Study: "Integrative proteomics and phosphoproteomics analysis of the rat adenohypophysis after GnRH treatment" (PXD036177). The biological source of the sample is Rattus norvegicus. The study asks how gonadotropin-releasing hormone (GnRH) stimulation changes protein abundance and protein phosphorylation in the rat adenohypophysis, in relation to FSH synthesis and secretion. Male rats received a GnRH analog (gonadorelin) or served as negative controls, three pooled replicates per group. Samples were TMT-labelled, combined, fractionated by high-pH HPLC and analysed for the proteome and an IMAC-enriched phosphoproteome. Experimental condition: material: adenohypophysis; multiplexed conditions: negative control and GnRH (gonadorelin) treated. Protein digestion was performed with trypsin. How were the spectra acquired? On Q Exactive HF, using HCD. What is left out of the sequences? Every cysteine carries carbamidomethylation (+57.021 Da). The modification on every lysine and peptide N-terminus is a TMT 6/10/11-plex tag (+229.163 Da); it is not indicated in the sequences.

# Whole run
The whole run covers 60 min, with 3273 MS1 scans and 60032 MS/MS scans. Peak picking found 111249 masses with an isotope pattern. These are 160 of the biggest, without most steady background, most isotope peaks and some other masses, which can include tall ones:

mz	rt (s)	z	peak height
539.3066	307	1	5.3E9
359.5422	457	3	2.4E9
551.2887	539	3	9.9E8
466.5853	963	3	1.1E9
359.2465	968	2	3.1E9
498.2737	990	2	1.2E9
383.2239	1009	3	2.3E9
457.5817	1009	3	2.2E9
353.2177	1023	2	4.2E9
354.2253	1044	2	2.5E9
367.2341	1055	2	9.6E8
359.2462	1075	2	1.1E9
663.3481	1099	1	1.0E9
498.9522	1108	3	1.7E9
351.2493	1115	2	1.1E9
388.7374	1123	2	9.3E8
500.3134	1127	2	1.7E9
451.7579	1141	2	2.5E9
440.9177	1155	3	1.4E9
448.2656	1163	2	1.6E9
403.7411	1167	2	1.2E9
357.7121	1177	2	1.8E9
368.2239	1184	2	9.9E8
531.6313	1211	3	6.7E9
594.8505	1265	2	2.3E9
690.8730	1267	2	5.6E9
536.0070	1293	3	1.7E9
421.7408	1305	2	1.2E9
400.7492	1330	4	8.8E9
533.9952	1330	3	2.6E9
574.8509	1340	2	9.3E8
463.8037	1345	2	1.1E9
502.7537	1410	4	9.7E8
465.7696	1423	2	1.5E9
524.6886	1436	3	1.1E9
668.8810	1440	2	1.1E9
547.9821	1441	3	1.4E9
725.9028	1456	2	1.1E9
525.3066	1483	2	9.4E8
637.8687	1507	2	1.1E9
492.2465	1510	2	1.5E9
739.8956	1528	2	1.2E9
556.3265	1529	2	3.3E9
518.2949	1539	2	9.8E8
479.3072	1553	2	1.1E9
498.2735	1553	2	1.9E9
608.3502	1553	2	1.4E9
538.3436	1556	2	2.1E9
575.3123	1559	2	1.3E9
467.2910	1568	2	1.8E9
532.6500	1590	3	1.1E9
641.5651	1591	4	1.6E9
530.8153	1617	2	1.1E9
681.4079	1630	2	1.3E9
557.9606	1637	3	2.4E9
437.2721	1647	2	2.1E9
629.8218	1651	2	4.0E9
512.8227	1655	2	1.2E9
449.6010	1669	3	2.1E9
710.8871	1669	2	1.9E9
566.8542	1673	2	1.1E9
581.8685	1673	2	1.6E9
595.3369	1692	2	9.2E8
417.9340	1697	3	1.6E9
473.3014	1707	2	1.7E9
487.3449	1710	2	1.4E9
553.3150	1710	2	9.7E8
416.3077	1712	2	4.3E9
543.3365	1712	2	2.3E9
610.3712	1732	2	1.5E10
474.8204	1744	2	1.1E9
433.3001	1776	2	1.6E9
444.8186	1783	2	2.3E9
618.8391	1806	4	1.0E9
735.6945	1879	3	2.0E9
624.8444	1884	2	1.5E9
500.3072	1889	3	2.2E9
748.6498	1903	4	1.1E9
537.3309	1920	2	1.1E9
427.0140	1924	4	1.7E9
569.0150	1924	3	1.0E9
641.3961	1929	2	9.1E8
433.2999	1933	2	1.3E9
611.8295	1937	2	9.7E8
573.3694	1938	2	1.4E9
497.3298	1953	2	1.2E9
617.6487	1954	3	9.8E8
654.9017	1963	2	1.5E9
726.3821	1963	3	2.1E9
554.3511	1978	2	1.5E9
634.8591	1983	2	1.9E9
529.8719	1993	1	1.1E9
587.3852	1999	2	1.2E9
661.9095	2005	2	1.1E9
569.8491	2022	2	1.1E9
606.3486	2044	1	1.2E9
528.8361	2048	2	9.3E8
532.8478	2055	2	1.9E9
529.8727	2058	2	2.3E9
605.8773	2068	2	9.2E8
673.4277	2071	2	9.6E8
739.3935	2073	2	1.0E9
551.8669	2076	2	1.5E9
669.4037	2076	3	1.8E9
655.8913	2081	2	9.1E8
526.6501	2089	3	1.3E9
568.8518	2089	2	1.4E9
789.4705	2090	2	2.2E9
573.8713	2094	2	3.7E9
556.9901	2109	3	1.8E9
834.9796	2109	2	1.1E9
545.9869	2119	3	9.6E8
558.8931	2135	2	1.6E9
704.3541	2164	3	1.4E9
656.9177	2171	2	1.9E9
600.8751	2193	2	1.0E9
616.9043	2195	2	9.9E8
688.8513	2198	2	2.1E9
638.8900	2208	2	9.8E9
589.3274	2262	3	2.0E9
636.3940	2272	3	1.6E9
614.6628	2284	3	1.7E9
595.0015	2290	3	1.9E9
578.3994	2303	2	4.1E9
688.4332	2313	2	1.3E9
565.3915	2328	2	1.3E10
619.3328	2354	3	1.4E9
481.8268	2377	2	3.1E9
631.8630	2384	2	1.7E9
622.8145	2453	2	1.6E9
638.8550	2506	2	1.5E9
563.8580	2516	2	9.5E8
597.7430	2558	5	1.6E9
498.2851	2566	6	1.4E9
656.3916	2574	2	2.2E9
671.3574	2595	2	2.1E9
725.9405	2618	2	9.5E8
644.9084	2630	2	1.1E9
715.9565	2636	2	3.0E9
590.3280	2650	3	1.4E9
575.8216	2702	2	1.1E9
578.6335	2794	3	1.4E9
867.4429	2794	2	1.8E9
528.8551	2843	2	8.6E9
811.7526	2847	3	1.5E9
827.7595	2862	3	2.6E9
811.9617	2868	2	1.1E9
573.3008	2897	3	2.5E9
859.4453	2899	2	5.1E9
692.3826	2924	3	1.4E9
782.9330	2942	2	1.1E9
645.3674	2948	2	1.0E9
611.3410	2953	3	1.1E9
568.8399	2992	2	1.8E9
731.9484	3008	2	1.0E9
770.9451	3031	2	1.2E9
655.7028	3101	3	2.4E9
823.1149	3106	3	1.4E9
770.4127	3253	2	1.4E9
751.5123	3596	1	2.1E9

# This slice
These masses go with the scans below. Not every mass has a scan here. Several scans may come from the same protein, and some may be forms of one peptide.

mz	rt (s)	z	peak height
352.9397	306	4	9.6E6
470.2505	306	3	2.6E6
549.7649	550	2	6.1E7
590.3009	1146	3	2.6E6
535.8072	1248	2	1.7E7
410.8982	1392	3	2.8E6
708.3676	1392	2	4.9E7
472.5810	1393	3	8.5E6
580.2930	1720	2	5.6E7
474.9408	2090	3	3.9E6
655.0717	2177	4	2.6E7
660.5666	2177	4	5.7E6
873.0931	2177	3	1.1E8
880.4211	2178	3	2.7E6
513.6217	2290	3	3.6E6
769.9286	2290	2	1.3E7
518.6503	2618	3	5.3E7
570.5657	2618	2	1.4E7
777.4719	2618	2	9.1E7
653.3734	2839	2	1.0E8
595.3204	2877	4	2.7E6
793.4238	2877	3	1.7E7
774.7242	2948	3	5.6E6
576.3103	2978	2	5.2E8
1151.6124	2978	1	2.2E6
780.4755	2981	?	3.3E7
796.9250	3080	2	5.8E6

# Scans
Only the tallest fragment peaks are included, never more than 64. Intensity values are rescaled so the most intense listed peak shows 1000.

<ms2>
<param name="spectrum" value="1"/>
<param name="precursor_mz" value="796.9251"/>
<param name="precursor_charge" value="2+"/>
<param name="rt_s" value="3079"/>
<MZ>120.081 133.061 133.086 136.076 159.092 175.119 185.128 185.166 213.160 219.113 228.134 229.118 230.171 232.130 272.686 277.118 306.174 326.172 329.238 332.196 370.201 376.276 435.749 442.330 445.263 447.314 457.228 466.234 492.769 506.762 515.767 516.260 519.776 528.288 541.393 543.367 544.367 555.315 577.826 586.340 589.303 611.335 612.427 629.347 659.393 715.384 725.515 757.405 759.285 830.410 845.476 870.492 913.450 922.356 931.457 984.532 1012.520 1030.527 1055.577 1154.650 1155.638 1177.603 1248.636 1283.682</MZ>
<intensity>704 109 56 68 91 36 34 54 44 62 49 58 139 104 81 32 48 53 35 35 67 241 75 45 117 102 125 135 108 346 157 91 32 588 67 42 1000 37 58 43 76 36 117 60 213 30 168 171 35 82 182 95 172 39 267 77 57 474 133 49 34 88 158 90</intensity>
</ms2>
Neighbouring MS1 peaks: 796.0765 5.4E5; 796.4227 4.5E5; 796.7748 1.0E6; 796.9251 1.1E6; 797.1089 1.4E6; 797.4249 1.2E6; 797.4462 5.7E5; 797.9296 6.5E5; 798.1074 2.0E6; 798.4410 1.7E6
Top candidate: QLDEDTVFALVN - 0.99
Marked peaks:
120.08: imm(F)
133.06: y1+
230.17: cleaved tag
232.13: y2+
332.20: FAL internal
586.34: b3+
715.38: b4+
830.41: b5+
913.45: b6-H2O+
931.46: b6+
1012.52: b7-H2O+
1030.53: b7+
1177.60: b8+
1248.64: b9+

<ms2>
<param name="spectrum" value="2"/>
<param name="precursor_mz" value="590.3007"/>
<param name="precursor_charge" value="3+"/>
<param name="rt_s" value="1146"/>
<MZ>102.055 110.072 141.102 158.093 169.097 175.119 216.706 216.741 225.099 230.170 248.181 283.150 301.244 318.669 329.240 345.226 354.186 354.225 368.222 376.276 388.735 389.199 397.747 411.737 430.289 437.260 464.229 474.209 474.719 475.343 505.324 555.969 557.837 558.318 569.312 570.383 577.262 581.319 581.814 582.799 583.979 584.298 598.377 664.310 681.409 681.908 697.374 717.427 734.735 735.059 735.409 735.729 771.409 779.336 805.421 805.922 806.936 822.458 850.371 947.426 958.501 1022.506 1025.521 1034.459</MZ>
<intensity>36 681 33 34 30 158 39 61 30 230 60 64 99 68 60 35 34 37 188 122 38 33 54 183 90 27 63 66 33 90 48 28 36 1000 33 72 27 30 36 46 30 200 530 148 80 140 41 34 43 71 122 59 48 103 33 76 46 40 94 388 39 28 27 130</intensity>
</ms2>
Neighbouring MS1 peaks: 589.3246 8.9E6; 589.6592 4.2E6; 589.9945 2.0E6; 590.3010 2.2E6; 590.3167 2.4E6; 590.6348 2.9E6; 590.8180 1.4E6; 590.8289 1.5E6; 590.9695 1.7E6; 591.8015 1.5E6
Top candidate: VTPAHSPADAEMGTR - 0.99
Marked peaks:
102.06: imm(E)
110.07: imm(H)
141.10: PA-CO internal
158.09: y1-NH3+
169.10: PA internal
175.12: y1+
225.10: HS internal
230.17: cleaved tag
301.24: a1+
329.24: b1+
368.22: b5++
411.74: b6++
430.29: b2+
464.23: y4+
570.38: a4+
577.26: y11-H2O++
584.30: precursor-H2O+++
598.38: b4+
664.31: y6+
717.43: b5-H2O+
779.34: y7+
850.37: y8+
947.43: y9+
1034.46: y10+

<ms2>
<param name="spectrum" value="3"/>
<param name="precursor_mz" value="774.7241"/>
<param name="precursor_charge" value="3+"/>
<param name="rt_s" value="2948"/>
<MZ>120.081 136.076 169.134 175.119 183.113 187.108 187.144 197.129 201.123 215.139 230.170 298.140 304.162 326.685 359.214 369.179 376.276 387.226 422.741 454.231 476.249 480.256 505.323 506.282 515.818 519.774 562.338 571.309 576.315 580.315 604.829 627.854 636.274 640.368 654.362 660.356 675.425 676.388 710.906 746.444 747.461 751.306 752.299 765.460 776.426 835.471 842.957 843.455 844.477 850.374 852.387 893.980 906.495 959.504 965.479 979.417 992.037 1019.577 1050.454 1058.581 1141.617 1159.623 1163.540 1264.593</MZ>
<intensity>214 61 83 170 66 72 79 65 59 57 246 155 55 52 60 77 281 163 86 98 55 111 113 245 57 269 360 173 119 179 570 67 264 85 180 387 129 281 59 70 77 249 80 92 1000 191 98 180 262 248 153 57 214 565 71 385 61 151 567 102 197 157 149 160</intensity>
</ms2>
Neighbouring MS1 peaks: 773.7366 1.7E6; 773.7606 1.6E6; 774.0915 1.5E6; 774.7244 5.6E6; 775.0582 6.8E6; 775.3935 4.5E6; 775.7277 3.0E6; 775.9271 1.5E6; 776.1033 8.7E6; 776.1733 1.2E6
Top candidate: EFPGLADVTIAEVDCTAER - 0.99
Marked peaks:
120.08: imm(F)
175.12: y1+
230.17: cleaved tag
304.16: y2+
359.21: b1+
454.23: PGLAD internal
476.25: y4+
506.28: b2+
636.27: y5+
660.36: b4+
751.31: y6+
844.48: b6+
850.37: y7+
959.50: b7+
979.42: y8+
1050.45: y9+
1058.58: b8+
1141.62: b9-H2O+
1159.62: b9+
1163.54: y10+
1264.59: y11+

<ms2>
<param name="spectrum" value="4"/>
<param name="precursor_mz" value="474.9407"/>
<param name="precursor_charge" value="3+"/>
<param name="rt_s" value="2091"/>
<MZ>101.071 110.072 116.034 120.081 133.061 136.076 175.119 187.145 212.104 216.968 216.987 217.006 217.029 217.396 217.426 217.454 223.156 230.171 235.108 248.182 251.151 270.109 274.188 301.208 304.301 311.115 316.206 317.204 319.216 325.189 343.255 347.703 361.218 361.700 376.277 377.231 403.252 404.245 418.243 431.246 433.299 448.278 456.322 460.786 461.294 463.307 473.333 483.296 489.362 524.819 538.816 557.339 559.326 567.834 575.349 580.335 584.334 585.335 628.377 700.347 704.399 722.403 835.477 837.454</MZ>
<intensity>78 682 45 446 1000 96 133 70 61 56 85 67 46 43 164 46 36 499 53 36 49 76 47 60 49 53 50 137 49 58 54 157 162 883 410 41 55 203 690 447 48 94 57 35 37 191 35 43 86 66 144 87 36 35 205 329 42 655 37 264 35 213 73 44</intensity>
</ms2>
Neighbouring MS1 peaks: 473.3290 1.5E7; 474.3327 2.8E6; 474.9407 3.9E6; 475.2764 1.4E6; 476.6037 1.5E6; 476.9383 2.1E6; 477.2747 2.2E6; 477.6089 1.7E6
Top candidate: AFHHLLQTLN - 0.99
Marked peaks:
101.07: imm(Q)
110.07: imm(H)
116.03: y1-NH3+
120.08: imm(F)
133.06: y1+
223.16: HL-CO internal
230.17: cleaved tag
251.15: HL internal
301.21: b1+
361.70: b4++
418.24: b5++
448.28: b2+
538.82: b7++
557.34: a3+
580.34: b8-H2O++
585.34: b3+
722.40: b4+
835.48: b5+

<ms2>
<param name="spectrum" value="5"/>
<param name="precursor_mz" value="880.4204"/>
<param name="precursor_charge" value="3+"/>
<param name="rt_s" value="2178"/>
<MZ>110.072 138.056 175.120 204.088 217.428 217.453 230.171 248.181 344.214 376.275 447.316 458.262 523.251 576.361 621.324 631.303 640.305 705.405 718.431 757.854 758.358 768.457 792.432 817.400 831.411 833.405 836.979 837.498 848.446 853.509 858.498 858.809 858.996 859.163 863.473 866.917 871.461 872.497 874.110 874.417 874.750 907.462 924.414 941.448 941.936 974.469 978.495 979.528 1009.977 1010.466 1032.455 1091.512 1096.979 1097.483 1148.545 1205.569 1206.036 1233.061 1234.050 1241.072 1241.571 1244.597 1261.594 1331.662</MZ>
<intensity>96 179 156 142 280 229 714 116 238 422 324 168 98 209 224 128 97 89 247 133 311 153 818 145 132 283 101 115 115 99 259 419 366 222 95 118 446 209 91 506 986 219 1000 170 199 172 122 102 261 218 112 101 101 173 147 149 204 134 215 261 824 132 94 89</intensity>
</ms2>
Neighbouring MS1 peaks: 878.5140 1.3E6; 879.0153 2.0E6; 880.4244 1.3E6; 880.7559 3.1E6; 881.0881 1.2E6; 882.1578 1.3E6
Top candidate: unknown

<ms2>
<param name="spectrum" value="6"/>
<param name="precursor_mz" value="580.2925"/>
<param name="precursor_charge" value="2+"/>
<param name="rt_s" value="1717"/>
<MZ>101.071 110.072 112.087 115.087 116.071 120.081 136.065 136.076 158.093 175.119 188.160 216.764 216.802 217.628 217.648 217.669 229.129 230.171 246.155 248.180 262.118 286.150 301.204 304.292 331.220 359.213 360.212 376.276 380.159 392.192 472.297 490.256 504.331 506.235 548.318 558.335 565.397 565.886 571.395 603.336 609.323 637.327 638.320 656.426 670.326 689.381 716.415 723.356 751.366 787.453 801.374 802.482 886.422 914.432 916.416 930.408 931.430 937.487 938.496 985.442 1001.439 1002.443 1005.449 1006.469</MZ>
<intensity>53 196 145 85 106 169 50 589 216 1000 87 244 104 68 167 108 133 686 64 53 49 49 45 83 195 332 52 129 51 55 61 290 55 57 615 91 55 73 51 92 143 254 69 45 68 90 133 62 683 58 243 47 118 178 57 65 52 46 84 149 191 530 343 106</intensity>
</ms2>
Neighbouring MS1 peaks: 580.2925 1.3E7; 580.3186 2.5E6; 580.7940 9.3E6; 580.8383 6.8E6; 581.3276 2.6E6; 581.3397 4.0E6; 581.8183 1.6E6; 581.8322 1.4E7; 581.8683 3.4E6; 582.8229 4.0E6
Top candidate: EMFNYAR - 0.99
Marked peaks:
112.09: imm(R-NH3)
120.08: imm(F)
136.08: imm(Y)
158.09: y1-NH3+
175.12: y1+
229.13: y2-NH3+
230.17: cleaved tag
246.16: y2+
262.12: FN internal
331.22: a1+
359.21: b1+
392.19: y3-NH3+
490.26: b2+
506.24: y4-NH3+
609.32: a3+
637.33: b3+
670.33: y5+
751.37: b4+
801.37: y6+
914.43: b5+

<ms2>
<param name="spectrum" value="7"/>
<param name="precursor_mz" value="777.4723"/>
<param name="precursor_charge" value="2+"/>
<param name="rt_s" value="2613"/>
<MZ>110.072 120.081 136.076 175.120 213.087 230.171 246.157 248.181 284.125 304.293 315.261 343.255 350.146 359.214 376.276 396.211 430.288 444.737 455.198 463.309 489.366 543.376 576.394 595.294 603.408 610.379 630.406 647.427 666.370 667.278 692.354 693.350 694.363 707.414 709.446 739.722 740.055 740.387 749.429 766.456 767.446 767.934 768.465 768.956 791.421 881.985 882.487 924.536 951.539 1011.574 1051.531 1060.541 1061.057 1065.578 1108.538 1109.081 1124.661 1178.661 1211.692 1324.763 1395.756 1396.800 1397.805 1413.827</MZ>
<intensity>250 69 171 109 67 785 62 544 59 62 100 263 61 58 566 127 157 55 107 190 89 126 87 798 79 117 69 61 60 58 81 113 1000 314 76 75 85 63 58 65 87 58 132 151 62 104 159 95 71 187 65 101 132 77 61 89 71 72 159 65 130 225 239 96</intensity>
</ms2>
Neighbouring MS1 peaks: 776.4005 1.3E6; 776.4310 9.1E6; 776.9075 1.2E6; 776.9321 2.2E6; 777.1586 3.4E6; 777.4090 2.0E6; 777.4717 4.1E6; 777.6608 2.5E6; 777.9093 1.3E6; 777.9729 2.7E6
Top candidate: LSISGTYNLK - 0.99
Marked peaks:
136.08: imm(Y)
230.17: cleaved tag
315.26: a1+
343.26: b1+
376.28: y1+
430.29: b2+
489.37: y2+
543.38: b3+
603.41: y3+
630.41: b4+
749.43: y4-NH3+
766.46: y4+
768.47: precursor-H2O++
768.96: precursor-NH3++
924.54: y6+
951.54: b7+
1011.57: y7+
1065.58: b8+
1124.66: y8+
1178.66: b9+
1211.69: y9+

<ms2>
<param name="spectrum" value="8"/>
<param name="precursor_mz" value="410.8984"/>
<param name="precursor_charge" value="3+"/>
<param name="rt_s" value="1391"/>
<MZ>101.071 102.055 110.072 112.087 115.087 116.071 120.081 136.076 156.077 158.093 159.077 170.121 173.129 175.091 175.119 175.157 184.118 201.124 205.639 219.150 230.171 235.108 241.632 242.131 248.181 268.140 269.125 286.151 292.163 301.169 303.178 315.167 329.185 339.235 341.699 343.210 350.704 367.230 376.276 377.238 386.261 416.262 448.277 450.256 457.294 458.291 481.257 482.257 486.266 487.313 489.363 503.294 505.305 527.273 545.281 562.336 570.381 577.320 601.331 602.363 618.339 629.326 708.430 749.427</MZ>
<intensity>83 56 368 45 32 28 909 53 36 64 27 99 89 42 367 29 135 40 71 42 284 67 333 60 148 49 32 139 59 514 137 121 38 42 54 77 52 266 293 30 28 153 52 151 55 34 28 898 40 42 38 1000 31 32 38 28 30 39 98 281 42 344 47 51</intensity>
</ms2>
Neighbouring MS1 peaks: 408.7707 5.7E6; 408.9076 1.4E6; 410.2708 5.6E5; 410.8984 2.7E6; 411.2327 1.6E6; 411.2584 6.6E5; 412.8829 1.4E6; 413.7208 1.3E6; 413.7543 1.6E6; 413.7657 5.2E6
Top candidate: HDFVSLQR - 0.99
Marked peaks:
101.07: imm(Q)
110.07: imm(H)
112.09: imm(R-NH3)
120.08: imm(F)
158.09: y1-NH3+
173.13: SL-CO internal
175.12: y1+
184.12: b1++
201.12: SL internal
230.17: cleaved tag
241.63: b2++
286.15: y2-NH3+
303.18: y2+
315.17: b3++
339.24: a1+
367.23: b1+
416.26: y3+
482.26: b2+
486.27: y4-NH3+
503.29: y4+
601.33: a3+
602.36: y5+
629.33: b3+
749.43: y6+

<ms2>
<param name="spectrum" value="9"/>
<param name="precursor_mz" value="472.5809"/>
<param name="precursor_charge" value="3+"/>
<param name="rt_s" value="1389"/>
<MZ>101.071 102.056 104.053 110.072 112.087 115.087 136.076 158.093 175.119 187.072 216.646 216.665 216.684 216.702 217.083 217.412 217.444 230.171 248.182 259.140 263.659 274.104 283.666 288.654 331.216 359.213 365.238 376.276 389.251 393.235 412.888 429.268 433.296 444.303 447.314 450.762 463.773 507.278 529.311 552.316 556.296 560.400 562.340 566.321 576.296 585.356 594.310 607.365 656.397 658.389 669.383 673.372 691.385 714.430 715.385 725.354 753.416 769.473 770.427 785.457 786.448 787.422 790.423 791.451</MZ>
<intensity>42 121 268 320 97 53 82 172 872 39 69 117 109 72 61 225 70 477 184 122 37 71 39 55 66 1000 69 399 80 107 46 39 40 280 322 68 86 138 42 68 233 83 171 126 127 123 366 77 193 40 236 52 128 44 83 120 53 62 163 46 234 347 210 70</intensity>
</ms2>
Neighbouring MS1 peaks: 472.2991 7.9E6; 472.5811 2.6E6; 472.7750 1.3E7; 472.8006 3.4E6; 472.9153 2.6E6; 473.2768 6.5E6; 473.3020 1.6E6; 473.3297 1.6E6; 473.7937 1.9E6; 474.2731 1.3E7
Top candidate: YNSMEDAK - 0.99
Marked peaks:
102.06: imm(E)
104.05: imm(M)
136.08: imm(Y)
230.17: cleaved tag
365.24: a1+
376.28: y1+
393.24: b1+
447.31: y2+
507.28: b2+
562.34: y3+
566.32: a3+
576.30: b3-H2O+
594.31: b3+
673.37: y4-H2O+
691.39: y4+
725.35: b4+

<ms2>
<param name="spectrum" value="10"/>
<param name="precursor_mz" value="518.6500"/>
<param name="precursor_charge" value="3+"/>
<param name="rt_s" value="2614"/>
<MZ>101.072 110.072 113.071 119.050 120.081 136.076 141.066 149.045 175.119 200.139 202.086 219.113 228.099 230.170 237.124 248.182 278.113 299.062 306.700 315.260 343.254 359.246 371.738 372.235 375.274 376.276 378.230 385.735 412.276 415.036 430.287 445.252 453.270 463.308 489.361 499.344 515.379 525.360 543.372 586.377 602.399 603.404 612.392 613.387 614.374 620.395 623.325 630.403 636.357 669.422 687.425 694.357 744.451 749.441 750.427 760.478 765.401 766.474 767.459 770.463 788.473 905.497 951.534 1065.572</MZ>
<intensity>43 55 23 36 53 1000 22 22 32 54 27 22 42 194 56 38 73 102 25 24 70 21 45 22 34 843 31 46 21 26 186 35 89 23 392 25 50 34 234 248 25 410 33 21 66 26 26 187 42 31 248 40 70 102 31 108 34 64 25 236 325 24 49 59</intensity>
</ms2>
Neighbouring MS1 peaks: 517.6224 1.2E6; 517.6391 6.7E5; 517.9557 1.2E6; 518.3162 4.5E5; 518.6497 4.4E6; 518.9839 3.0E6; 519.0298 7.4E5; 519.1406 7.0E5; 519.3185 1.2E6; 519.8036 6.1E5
The same neutral mass as scan 7, in a different charge state and at about the same time. Shared peaks include that scan's b3+, b4+, b7+, b8+, y1+, y2+, y3+ and y4+.
Top candidate: LSISGTYNLK - 0.99
Marked peaks:
136.08: imm(Y)
230.17: cleaved tag
278.11: YN internal
315.26: a1+
343.25: b1+
359.25: y1-NH3+
376.28: y1+
412.28: b2-H2O+
430.29: b2+
489.36: y2+
515.38: a3+
525.36: b3-H2O+
543.37: b3+
586.38: y3-NH3+
603.40: y3+
612.39: b4-H2O+
630.40: b4+
687.43: b5+
749.44: y4-NH3+
760.48: a6+
766.47: y4+
770.46: b6-H2O+
788.47: b6+
951.53: b7+
1065.57: b8+

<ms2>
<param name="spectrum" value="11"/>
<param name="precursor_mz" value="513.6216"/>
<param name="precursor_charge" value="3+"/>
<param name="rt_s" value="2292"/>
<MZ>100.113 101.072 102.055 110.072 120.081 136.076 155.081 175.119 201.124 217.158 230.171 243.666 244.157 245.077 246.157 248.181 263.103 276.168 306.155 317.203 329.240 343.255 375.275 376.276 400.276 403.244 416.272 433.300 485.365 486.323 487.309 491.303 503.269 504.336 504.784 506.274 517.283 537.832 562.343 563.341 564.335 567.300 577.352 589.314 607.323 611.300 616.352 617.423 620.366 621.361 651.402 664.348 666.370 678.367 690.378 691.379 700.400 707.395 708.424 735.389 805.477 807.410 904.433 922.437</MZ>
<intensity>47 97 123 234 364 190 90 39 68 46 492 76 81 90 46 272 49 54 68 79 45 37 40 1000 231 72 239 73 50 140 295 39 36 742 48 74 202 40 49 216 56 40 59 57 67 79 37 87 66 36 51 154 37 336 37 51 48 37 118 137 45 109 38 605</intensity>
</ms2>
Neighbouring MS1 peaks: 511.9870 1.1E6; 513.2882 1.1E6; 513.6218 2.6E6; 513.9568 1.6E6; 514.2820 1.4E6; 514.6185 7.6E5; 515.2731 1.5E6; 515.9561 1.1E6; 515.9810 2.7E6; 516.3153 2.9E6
Top candidate: SVFDEDLQK - 0.99
Marked peaks:
101.07: imm(Q)
102.06: imm(E)
120.08: imm(F)
230.17: cleaved tag
244.16: y2-NH3++
245.08: DE internal
263.10: FD internal
317.20: b1+
376.28: y1+
416.27: b2+
486.32: y2-H2O+
487.31: y2-NH3+
504.34: y2+
563.34: b3+
617.42: y3+
678.37: b4+
807.41: b5+
904.43: b6-H2O+
922.44: b6+

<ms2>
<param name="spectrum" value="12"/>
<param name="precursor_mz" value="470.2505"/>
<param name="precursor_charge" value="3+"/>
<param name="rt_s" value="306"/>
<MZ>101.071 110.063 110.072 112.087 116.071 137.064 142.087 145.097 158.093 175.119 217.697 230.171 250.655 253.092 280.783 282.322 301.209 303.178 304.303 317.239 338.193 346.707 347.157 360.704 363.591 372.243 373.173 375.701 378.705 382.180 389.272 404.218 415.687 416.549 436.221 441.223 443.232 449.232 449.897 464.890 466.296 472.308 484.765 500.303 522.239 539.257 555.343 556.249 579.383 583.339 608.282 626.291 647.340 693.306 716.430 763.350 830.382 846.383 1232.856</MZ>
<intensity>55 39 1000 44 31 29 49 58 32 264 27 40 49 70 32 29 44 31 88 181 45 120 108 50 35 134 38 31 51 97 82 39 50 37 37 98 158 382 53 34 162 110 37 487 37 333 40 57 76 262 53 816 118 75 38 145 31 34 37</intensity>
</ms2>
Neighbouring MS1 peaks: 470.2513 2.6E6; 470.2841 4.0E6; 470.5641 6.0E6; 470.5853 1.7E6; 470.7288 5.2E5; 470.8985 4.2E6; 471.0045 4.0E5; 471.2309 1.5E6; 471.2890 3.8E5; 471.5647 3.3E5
Top candidate: VHIHHDHER - 0.98
Marked peaks:
110.07: imm(H)
112.09: imm(R-NH3)
158.09: y1-NH3+
175.12: y1+
230.17: cleaved tag
347.16: y5++
415.69: y6++
441.22: y3+
466.30: b2+
484.77: b6++
556.25: y4+
579.38: b3+
693.31: y5+

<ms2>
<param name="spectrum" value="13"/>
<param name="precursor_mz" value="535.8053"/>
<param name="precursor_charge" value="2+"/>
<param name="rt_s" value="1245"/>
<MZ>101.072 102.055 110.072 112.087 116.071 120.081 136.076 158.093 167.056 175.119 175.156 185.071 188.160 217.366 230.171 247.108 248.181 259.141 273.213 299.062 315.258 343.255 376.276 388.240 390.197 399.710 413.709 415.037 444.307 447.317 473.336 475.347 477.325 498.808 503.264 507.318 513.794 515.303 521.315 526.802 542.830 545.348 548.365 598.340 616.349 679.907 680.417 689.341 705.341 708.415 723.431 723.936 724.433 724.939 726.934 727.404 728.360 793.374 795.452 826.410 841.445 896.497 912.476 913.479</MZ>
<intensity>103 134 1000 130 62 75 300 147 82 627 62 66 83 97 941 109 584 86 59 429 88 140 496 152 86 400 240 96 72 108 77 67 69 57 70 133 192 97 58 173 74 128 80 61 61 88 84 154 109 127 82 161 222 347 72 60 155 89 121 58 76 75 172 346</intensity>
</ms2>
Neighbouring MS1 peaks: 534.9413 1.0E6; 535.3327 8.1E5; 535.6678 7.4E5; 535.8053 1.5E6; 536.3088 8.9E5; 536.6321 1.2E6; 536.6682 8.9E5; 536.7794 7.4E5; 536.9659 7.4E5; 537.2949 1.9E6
Top candidate: LTTYSTR - 0.99
Marked peaks:
112.09: imm(R-NH3)
136.08: imm(Y)
158.09: y1-NH3+
175.12: y1+
230.17: cleaved tag
259.14: y2-NH3+
315.26: a1+
343.26: b1+
444.31: b2+
526.80: precursor-H2O++
545.35: b3+
680.42: a4+
708.42: b4+
728.36: y6+
795.45: b5+
896.50: b6+

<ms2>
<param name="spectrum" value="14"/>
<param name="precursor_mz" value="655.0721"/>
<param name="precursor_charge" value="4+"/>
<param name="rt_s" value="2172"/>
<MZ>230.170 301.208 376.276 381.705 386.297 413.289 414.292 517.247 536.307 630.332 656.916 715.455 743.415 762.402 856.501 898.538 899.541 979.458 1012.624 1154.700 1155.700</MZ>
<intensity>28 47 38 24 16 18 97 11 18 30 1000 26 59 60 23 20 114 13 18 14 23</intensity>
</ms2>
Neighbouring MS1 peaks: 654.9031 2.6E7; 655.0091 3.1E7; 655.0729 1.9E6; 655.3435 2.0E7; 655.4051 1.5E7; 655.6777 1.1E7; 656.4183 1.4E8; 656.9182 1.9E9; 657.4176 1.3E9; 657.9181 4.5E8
Top candidate: NNYHSEAFSVNFADSEEAK - 0.60
Marked peaks:
230.17: cleaved tag
376.28: y1+

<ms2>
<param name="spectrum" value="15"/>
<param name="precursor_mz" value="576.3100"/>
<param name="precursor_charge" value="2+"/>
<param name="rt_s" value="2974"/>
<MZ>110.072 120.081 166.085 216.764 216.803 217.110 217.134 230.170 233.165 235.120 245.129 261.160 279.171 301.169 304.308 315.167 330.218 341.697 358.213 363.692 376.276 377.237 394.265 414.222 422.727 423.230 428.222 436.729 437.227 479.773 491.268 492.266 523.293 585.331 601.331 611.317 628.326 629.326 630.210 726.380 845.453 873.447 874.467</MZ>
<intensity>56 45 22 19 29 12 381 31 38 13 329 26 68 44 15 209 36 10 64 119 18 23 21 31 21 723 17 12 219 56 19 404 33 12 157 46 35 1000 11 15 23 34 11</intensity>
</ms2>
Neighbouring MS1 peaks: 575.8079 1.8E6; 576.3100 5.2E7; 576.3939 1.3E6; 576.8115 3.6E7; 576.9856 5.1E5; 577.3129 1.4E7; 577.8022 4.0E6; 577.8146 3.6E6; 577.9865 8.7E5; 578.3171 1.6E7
Top candidate: FDHPFIF - 0.99
Marked peaks:
110.07: imm(H)
120.08: imm(F)
166.09: y1+
217.13: PF-CO internal
230.17: cleaved tag
235.12: HP internal
245.13: PF internal
261.16: y2-H2O+
279.17: y2+
358.21: PFI internal
363.69: b4++
377.24: b1+
428.22: b5-H2O++
437.23: b5++
492.27: b2+
523.29: y4+
601.33: a3+
611.32: b3-H2O+
629.33: b3+
726.38: b4+
845.45: a5+
873.45: b5+

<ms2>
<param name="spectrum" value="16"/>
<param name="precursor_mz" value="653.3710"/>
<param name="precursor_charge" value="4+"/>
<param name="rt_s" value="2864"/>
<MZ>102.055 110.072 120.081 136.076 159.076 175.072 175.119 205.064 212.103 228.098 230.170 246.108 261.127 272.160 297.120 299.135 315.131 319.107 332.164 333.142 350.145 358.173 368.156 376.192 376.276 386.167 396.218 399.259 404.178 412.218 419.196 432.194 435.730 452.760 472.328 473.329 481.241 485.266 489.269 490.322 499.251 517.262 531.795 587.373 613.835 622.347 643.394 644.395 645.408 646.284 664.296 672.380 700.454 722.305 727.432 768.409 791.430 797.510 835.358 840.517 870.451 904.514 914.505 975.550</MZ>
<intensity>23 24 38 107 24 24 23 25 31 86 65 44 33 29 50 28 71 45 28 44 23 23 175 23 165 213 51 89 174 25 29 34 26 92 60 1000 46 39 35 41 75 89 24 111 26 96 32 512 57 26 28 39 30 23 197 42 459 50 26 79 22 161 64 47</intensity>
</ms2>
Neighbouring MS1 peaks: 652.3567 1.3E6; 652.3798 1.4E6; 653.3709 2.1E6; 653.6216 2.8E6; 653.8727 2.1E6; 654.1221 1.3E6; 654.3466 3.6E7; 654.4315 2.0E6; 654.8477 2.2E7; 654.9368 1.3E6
Top candidate: GTEAAGATVVEAVPMSLPPQVK - 0.60
Marked peaks:
102.06: imm(E)
230.17: cleaved tag
376.28: y1+
399.26: y5++
700.45: y4+
797.51: y5+
870.45: b8-H2O+

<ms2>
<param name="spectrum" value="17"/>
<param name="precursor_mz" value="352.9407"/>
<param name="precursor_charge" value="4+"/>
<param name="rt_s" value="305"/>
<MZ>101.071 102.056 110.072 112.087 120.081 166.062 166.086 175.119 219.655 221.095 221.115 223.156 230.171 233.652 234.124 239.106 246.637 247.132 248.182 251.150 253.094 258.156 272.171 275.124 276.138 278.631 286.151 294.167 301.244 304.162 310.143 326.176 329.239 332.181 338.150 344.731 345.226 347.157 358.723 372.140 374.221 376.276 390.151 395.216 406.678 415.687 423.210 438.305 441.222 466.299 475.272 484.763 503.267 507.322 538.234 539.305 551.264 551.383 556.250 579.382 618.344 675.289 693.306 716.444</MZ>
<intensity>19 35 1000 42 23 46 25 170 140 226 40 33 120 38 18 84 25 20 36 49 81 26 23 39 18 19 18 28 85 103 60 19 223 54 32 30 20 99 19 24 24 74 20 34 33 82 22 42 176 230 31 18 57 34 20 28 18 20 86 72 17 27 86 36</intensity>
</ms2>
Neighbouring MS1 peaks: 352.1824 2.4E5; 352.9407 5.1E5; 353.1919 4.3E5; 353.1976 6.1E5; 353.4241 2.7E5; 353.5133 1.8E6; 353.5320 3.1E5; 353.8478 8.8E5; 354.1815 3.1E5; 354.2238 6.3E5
Same neutral mass as scan 12, at another charge and at about the same time. The peaks in common include that scan's b3+, b6++, y1+, y3+, y4+, y5+, y5++ and y6++.
Top candidate: VHIHHDHER - 0.99
Marked peaks:
102.06: imm(E)
110.07: imm(H)
112.09: imm(R-NH3)
175.12: y1+
221.12: y3++
223.16: HI-CO internal
230.17: cleaved tag
233.65: b2++
247.13: HH-CO internal
251.15: HI internal
253.09: HD internal
275.12: HH internal
278.63: y4++
286.15: y2-H2O+
301.24: a1+
304.16: y2+
329.24: b1+
338.15: y5-H2O++
347.16: y5++
358.72: b4++
390.15: HHD internal
406.68: y6-H2O++
415.69: y6++
423.21: y3-H2O+
438.31: a2+
441.22: y3+
466.30: b2+
484.76: b6++
538.23: y4-H2O+
551.38: a3+
556.25: y4+
579.38: b3+
675.29: y5-H2O+
693.31: y5+
716.44: b4+

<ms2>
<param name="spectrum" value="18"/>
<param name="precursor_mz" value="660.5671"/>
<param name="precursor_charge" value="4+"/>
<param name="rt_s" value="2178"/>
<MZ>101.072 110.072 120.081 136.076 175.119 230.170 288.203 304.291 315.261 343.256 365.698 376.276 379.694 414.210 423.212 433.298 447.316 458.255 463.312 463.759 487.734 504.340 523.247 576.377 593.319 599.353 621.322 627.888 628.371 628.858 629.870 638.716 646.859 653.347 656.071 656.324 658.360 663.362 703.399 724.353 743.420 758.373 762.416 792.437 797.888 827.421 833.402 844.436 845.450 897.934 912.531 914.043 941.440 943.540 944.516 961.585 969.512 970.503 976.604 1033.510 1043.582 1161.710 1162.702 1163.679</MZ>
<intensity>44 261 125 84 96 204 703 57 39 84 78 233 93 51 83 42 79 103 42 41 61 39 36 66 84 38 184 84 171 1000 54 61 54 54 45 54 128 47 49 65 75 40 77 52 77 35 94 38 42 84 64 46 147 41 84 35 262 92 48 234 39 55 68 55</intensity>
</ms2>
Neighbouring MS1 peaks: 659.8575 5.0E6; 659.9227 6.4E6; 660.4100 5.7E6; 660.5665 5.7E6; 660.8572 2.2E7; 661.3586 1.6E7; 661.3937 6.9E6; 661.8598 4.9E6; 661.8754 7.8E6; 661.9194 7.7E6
Top candidate: NNYHSEAFSVNFADSEEAK + a sodium ion in place of a proton (+21.982 Da) (site open) - 0.90
Marked peaks:
110.07: imm(H)
120.08: imm(F)
136.08: imm(Y)
230.17: cleaved tag
376.28: y1+
379.69: b4++
414.21: b5-H2O++
423.21: b5++
447.32: y2+
458.26: b2+
487.73: b6++
523.25: b7++
593.32: a3+
621.32: b3+
656.07: precursor-H2O++++
656.32: precursor-H2O++++ isotope
724.35: y11++
758.37: b4+
792.44: y5+
797.89: y12++
833.40: y13++
897.93: y14++
941.44: y15++

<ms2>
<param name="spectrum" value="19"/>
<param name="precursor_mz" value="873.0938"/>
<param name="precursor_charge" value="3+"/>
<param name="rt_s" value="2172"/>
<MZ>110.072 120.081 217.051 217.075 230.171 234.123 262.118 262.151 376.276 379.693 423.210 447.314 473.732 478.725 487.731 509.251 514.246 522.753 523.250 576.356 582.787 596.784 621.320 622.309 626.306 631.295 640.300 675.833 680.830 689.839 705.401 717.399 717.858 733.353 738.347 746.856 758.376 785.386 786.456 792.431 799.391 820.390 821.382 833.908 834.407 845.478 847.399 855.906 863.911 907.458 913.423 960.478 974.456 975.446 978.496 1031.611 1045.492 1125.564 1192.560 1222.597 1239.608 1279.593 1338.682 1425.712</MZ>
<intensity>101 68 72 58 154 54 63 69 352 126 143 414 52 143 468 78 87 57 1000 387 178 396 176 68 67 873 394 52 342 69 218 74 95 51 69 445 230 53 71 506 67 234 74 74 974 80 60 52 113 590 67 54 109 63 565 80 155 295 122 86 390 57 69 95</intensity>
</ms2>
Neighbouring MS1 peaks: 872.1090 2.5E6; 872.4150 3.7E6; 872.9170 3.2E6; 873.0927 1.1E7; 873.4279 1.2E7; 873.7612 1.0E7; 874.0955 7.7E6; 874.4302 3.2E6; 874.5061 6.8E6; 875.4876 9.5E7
Compared with scan 18, the neutral mass is about 21.98 Da lighter. The peaks in common include scan 18's b4+, b4++, b5++, b6++, b7++, y1+, y2+ and y5+.
Top candidate: NNYHSEAFSVNFADSEEAK - 0.99
Marked peaks:
110.07: imm(H)
120.08: imm(F)
230.17: cleaved tag
234.12: NF-CO internal
262.12: NF internal
376.28: y1+
379.69: b4++
423.21: b5++
447.31: y2+
478.73: b6-H2O++
487.73: b6++
514.25: b7-H2O++
523.25: b7++
576.36: y3+
596.78: b8++
621.32: b3+
631.30: b9-H2O++
640.30: b9++
680.83: b10-H2O++
689.84: b10++
705.40: y4+
738.35: b11-NH3++
746.86: b11++
758.38: b4+
792.43: y5+
820.39: b12++
847.40: b13-NH3++
855.91: b13++
907.46: y6+
913.42: b14++
960.48: y7-H2O+
974.46: b6+
978.50: y7+
1045.49: b7+
1125.56: y8+
1192.56: b8+
1239.61: y9+
1279.59: b9+
1338.68: y10+
1425.71: y11+

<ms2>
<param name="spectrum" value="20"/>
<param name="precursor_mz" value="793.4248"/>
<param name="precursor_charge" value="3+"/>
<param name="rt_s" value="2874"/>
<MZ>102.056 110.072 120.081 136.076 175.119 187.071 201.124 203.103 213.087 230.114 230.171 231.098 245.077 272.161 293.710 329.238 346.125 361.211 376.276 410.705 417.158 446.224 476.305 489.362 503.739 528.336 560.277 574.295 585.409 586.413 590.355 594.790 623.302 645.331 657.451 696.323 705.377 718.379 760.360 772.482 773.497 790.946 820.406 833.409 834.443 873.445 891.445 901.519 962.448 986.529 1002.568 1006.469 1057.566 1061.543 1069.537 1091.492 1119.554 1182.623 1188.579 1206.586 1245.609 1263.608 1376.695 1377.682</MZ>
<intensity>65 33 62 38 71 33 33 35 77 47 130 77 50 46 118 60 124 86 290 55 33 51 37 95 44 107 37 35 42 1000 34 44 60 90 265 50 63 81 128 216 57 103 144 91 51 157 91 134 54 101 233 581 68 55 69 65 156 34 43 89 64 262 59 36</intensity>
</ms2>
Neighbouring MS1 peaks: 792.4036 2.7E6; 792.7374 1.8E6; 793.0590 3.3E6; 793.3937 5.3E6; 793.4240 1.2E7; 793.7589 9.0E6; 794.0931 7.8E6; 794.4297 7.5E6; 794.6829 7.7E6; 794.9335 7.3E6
Top candidate: VFNN[Deamidated]DADLSGITEDAPLK - 0.85 or VFN[Deamidated]NDADLSGITEDAPLK - 0.10
Marked peaks (first sequence):
102.06: imm(E)
120.08: imm(F)
187.07: DA internal
201.12: LS internal
203.10: TE-CO internal
213.09: TE-H2O internal
230.17: cleaved tag
231.10: TE internal
245.08: ED internal
272.16: GIT internal
293.71: y3++
329.24: b1+
346.13: TED internal
376.28: y1+
476.31: b2+
489.36: y2+
586.41: y3+
590.36: b3+
657.45: y4+
705.38: b4+
772.48: y5+
820.41: b5+
891.45: b6+
901.52: y6+
1002.57: y7+
1006.47: b7+
1119.55: b8+
1188.58: b9-H2O+
1206.59: b9+
1245.61: b10-H2O+
1263.61: b10+
1376.70: b11+

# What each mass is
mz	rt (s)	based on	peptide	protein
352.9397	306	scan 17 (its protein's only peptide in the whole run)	VHIHHDHER	Slc39a6 (rests on one peptide)
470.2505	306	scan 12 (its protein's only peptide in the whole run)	VHIHHDHER	Slc39a6 (rests on one peptide)
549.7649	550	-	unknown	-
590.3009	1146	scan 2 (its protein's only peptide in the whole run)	VTPAHSPADAEMGTR	Vars2 (rests on one peptide)
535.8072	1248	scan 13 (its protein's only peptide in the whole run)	LTTYSTR	Igf2r (rests on one peptide)
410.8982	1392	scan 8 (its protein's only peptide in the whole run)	HDFVSLQR	Dst (rests on one peptide)
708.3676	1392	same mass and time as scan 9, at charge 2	YNSMEDAK	Txndc5
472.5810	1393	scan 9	YNSMEDAK	Txndc5
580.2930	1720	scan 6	EMFNYAR	Psmc6
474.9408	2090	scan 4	AFHHLLQTLN	Serpina1
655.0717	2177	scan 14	NNYHSEAFSVNFADSEEAK (uncertain)	Serpina1, if the peptide is right
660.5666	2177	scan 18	NNYHSEAFSVNFADSEEAK with a sodium ion in place of a proton (+21.982 Da); the site is not settled	Serpina1
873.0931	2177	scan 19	NNYHSEAFSVNFADSEEAK	Serpina1
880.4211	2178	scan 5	unknown	-
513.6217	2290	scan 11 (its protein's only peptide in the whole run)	SVFDEDLQK	Ppp1r21 (rests on one peptide)
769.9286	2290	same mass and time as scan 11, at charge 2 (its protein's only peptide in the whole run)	SVFDEDLQK	Ppp1r21 (rests on one peptide)
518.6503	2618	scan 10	LSISGTYNLK	Serpina1
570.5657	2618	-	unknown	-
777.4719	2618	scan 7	LSISGTYNLK	Serpina1
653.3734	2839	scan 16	GTEAAGATVVEAVPMSLPPQVK (uncertain)	Serpina1, if the peptide is right
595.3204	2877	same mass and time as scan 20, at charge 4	VFNN[Deamidated]DADLSGITEDAPLK (site uncertain)	Serpina1
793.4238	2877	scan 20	VFNN[Deamidated]DADLSGITEDAPLK (site uncertain)	Serpina1
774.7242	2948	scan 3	EFPGLADVTIAEVDCTAER	Txndc5
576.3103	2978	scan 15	FDHPFIF	Serpina1
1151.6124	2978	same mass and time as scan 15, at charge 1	FDHPFIF	Serpina1
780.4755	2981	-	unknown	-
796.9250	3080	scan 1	QLDEDTVFALVN	Serpina1

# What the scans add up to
- Scans 1, 4, 7, 10, 15, 18, 19 and 20: 6 peptides of Alpha-1-antiproteinase (Serpina1, P17475). These scans cover residues 113-122, 154-172, 193-204, 309-318, 329-346 and 384-390 of its 411 residues. Scans 14 and 16 may belong here too.
- Scans 3 and 9: 2 peptides of protein disulfide-isomerase (Txndc5, A0ABK0M279). These scans cover residues 107-114 and 367-385 of its 432 residues.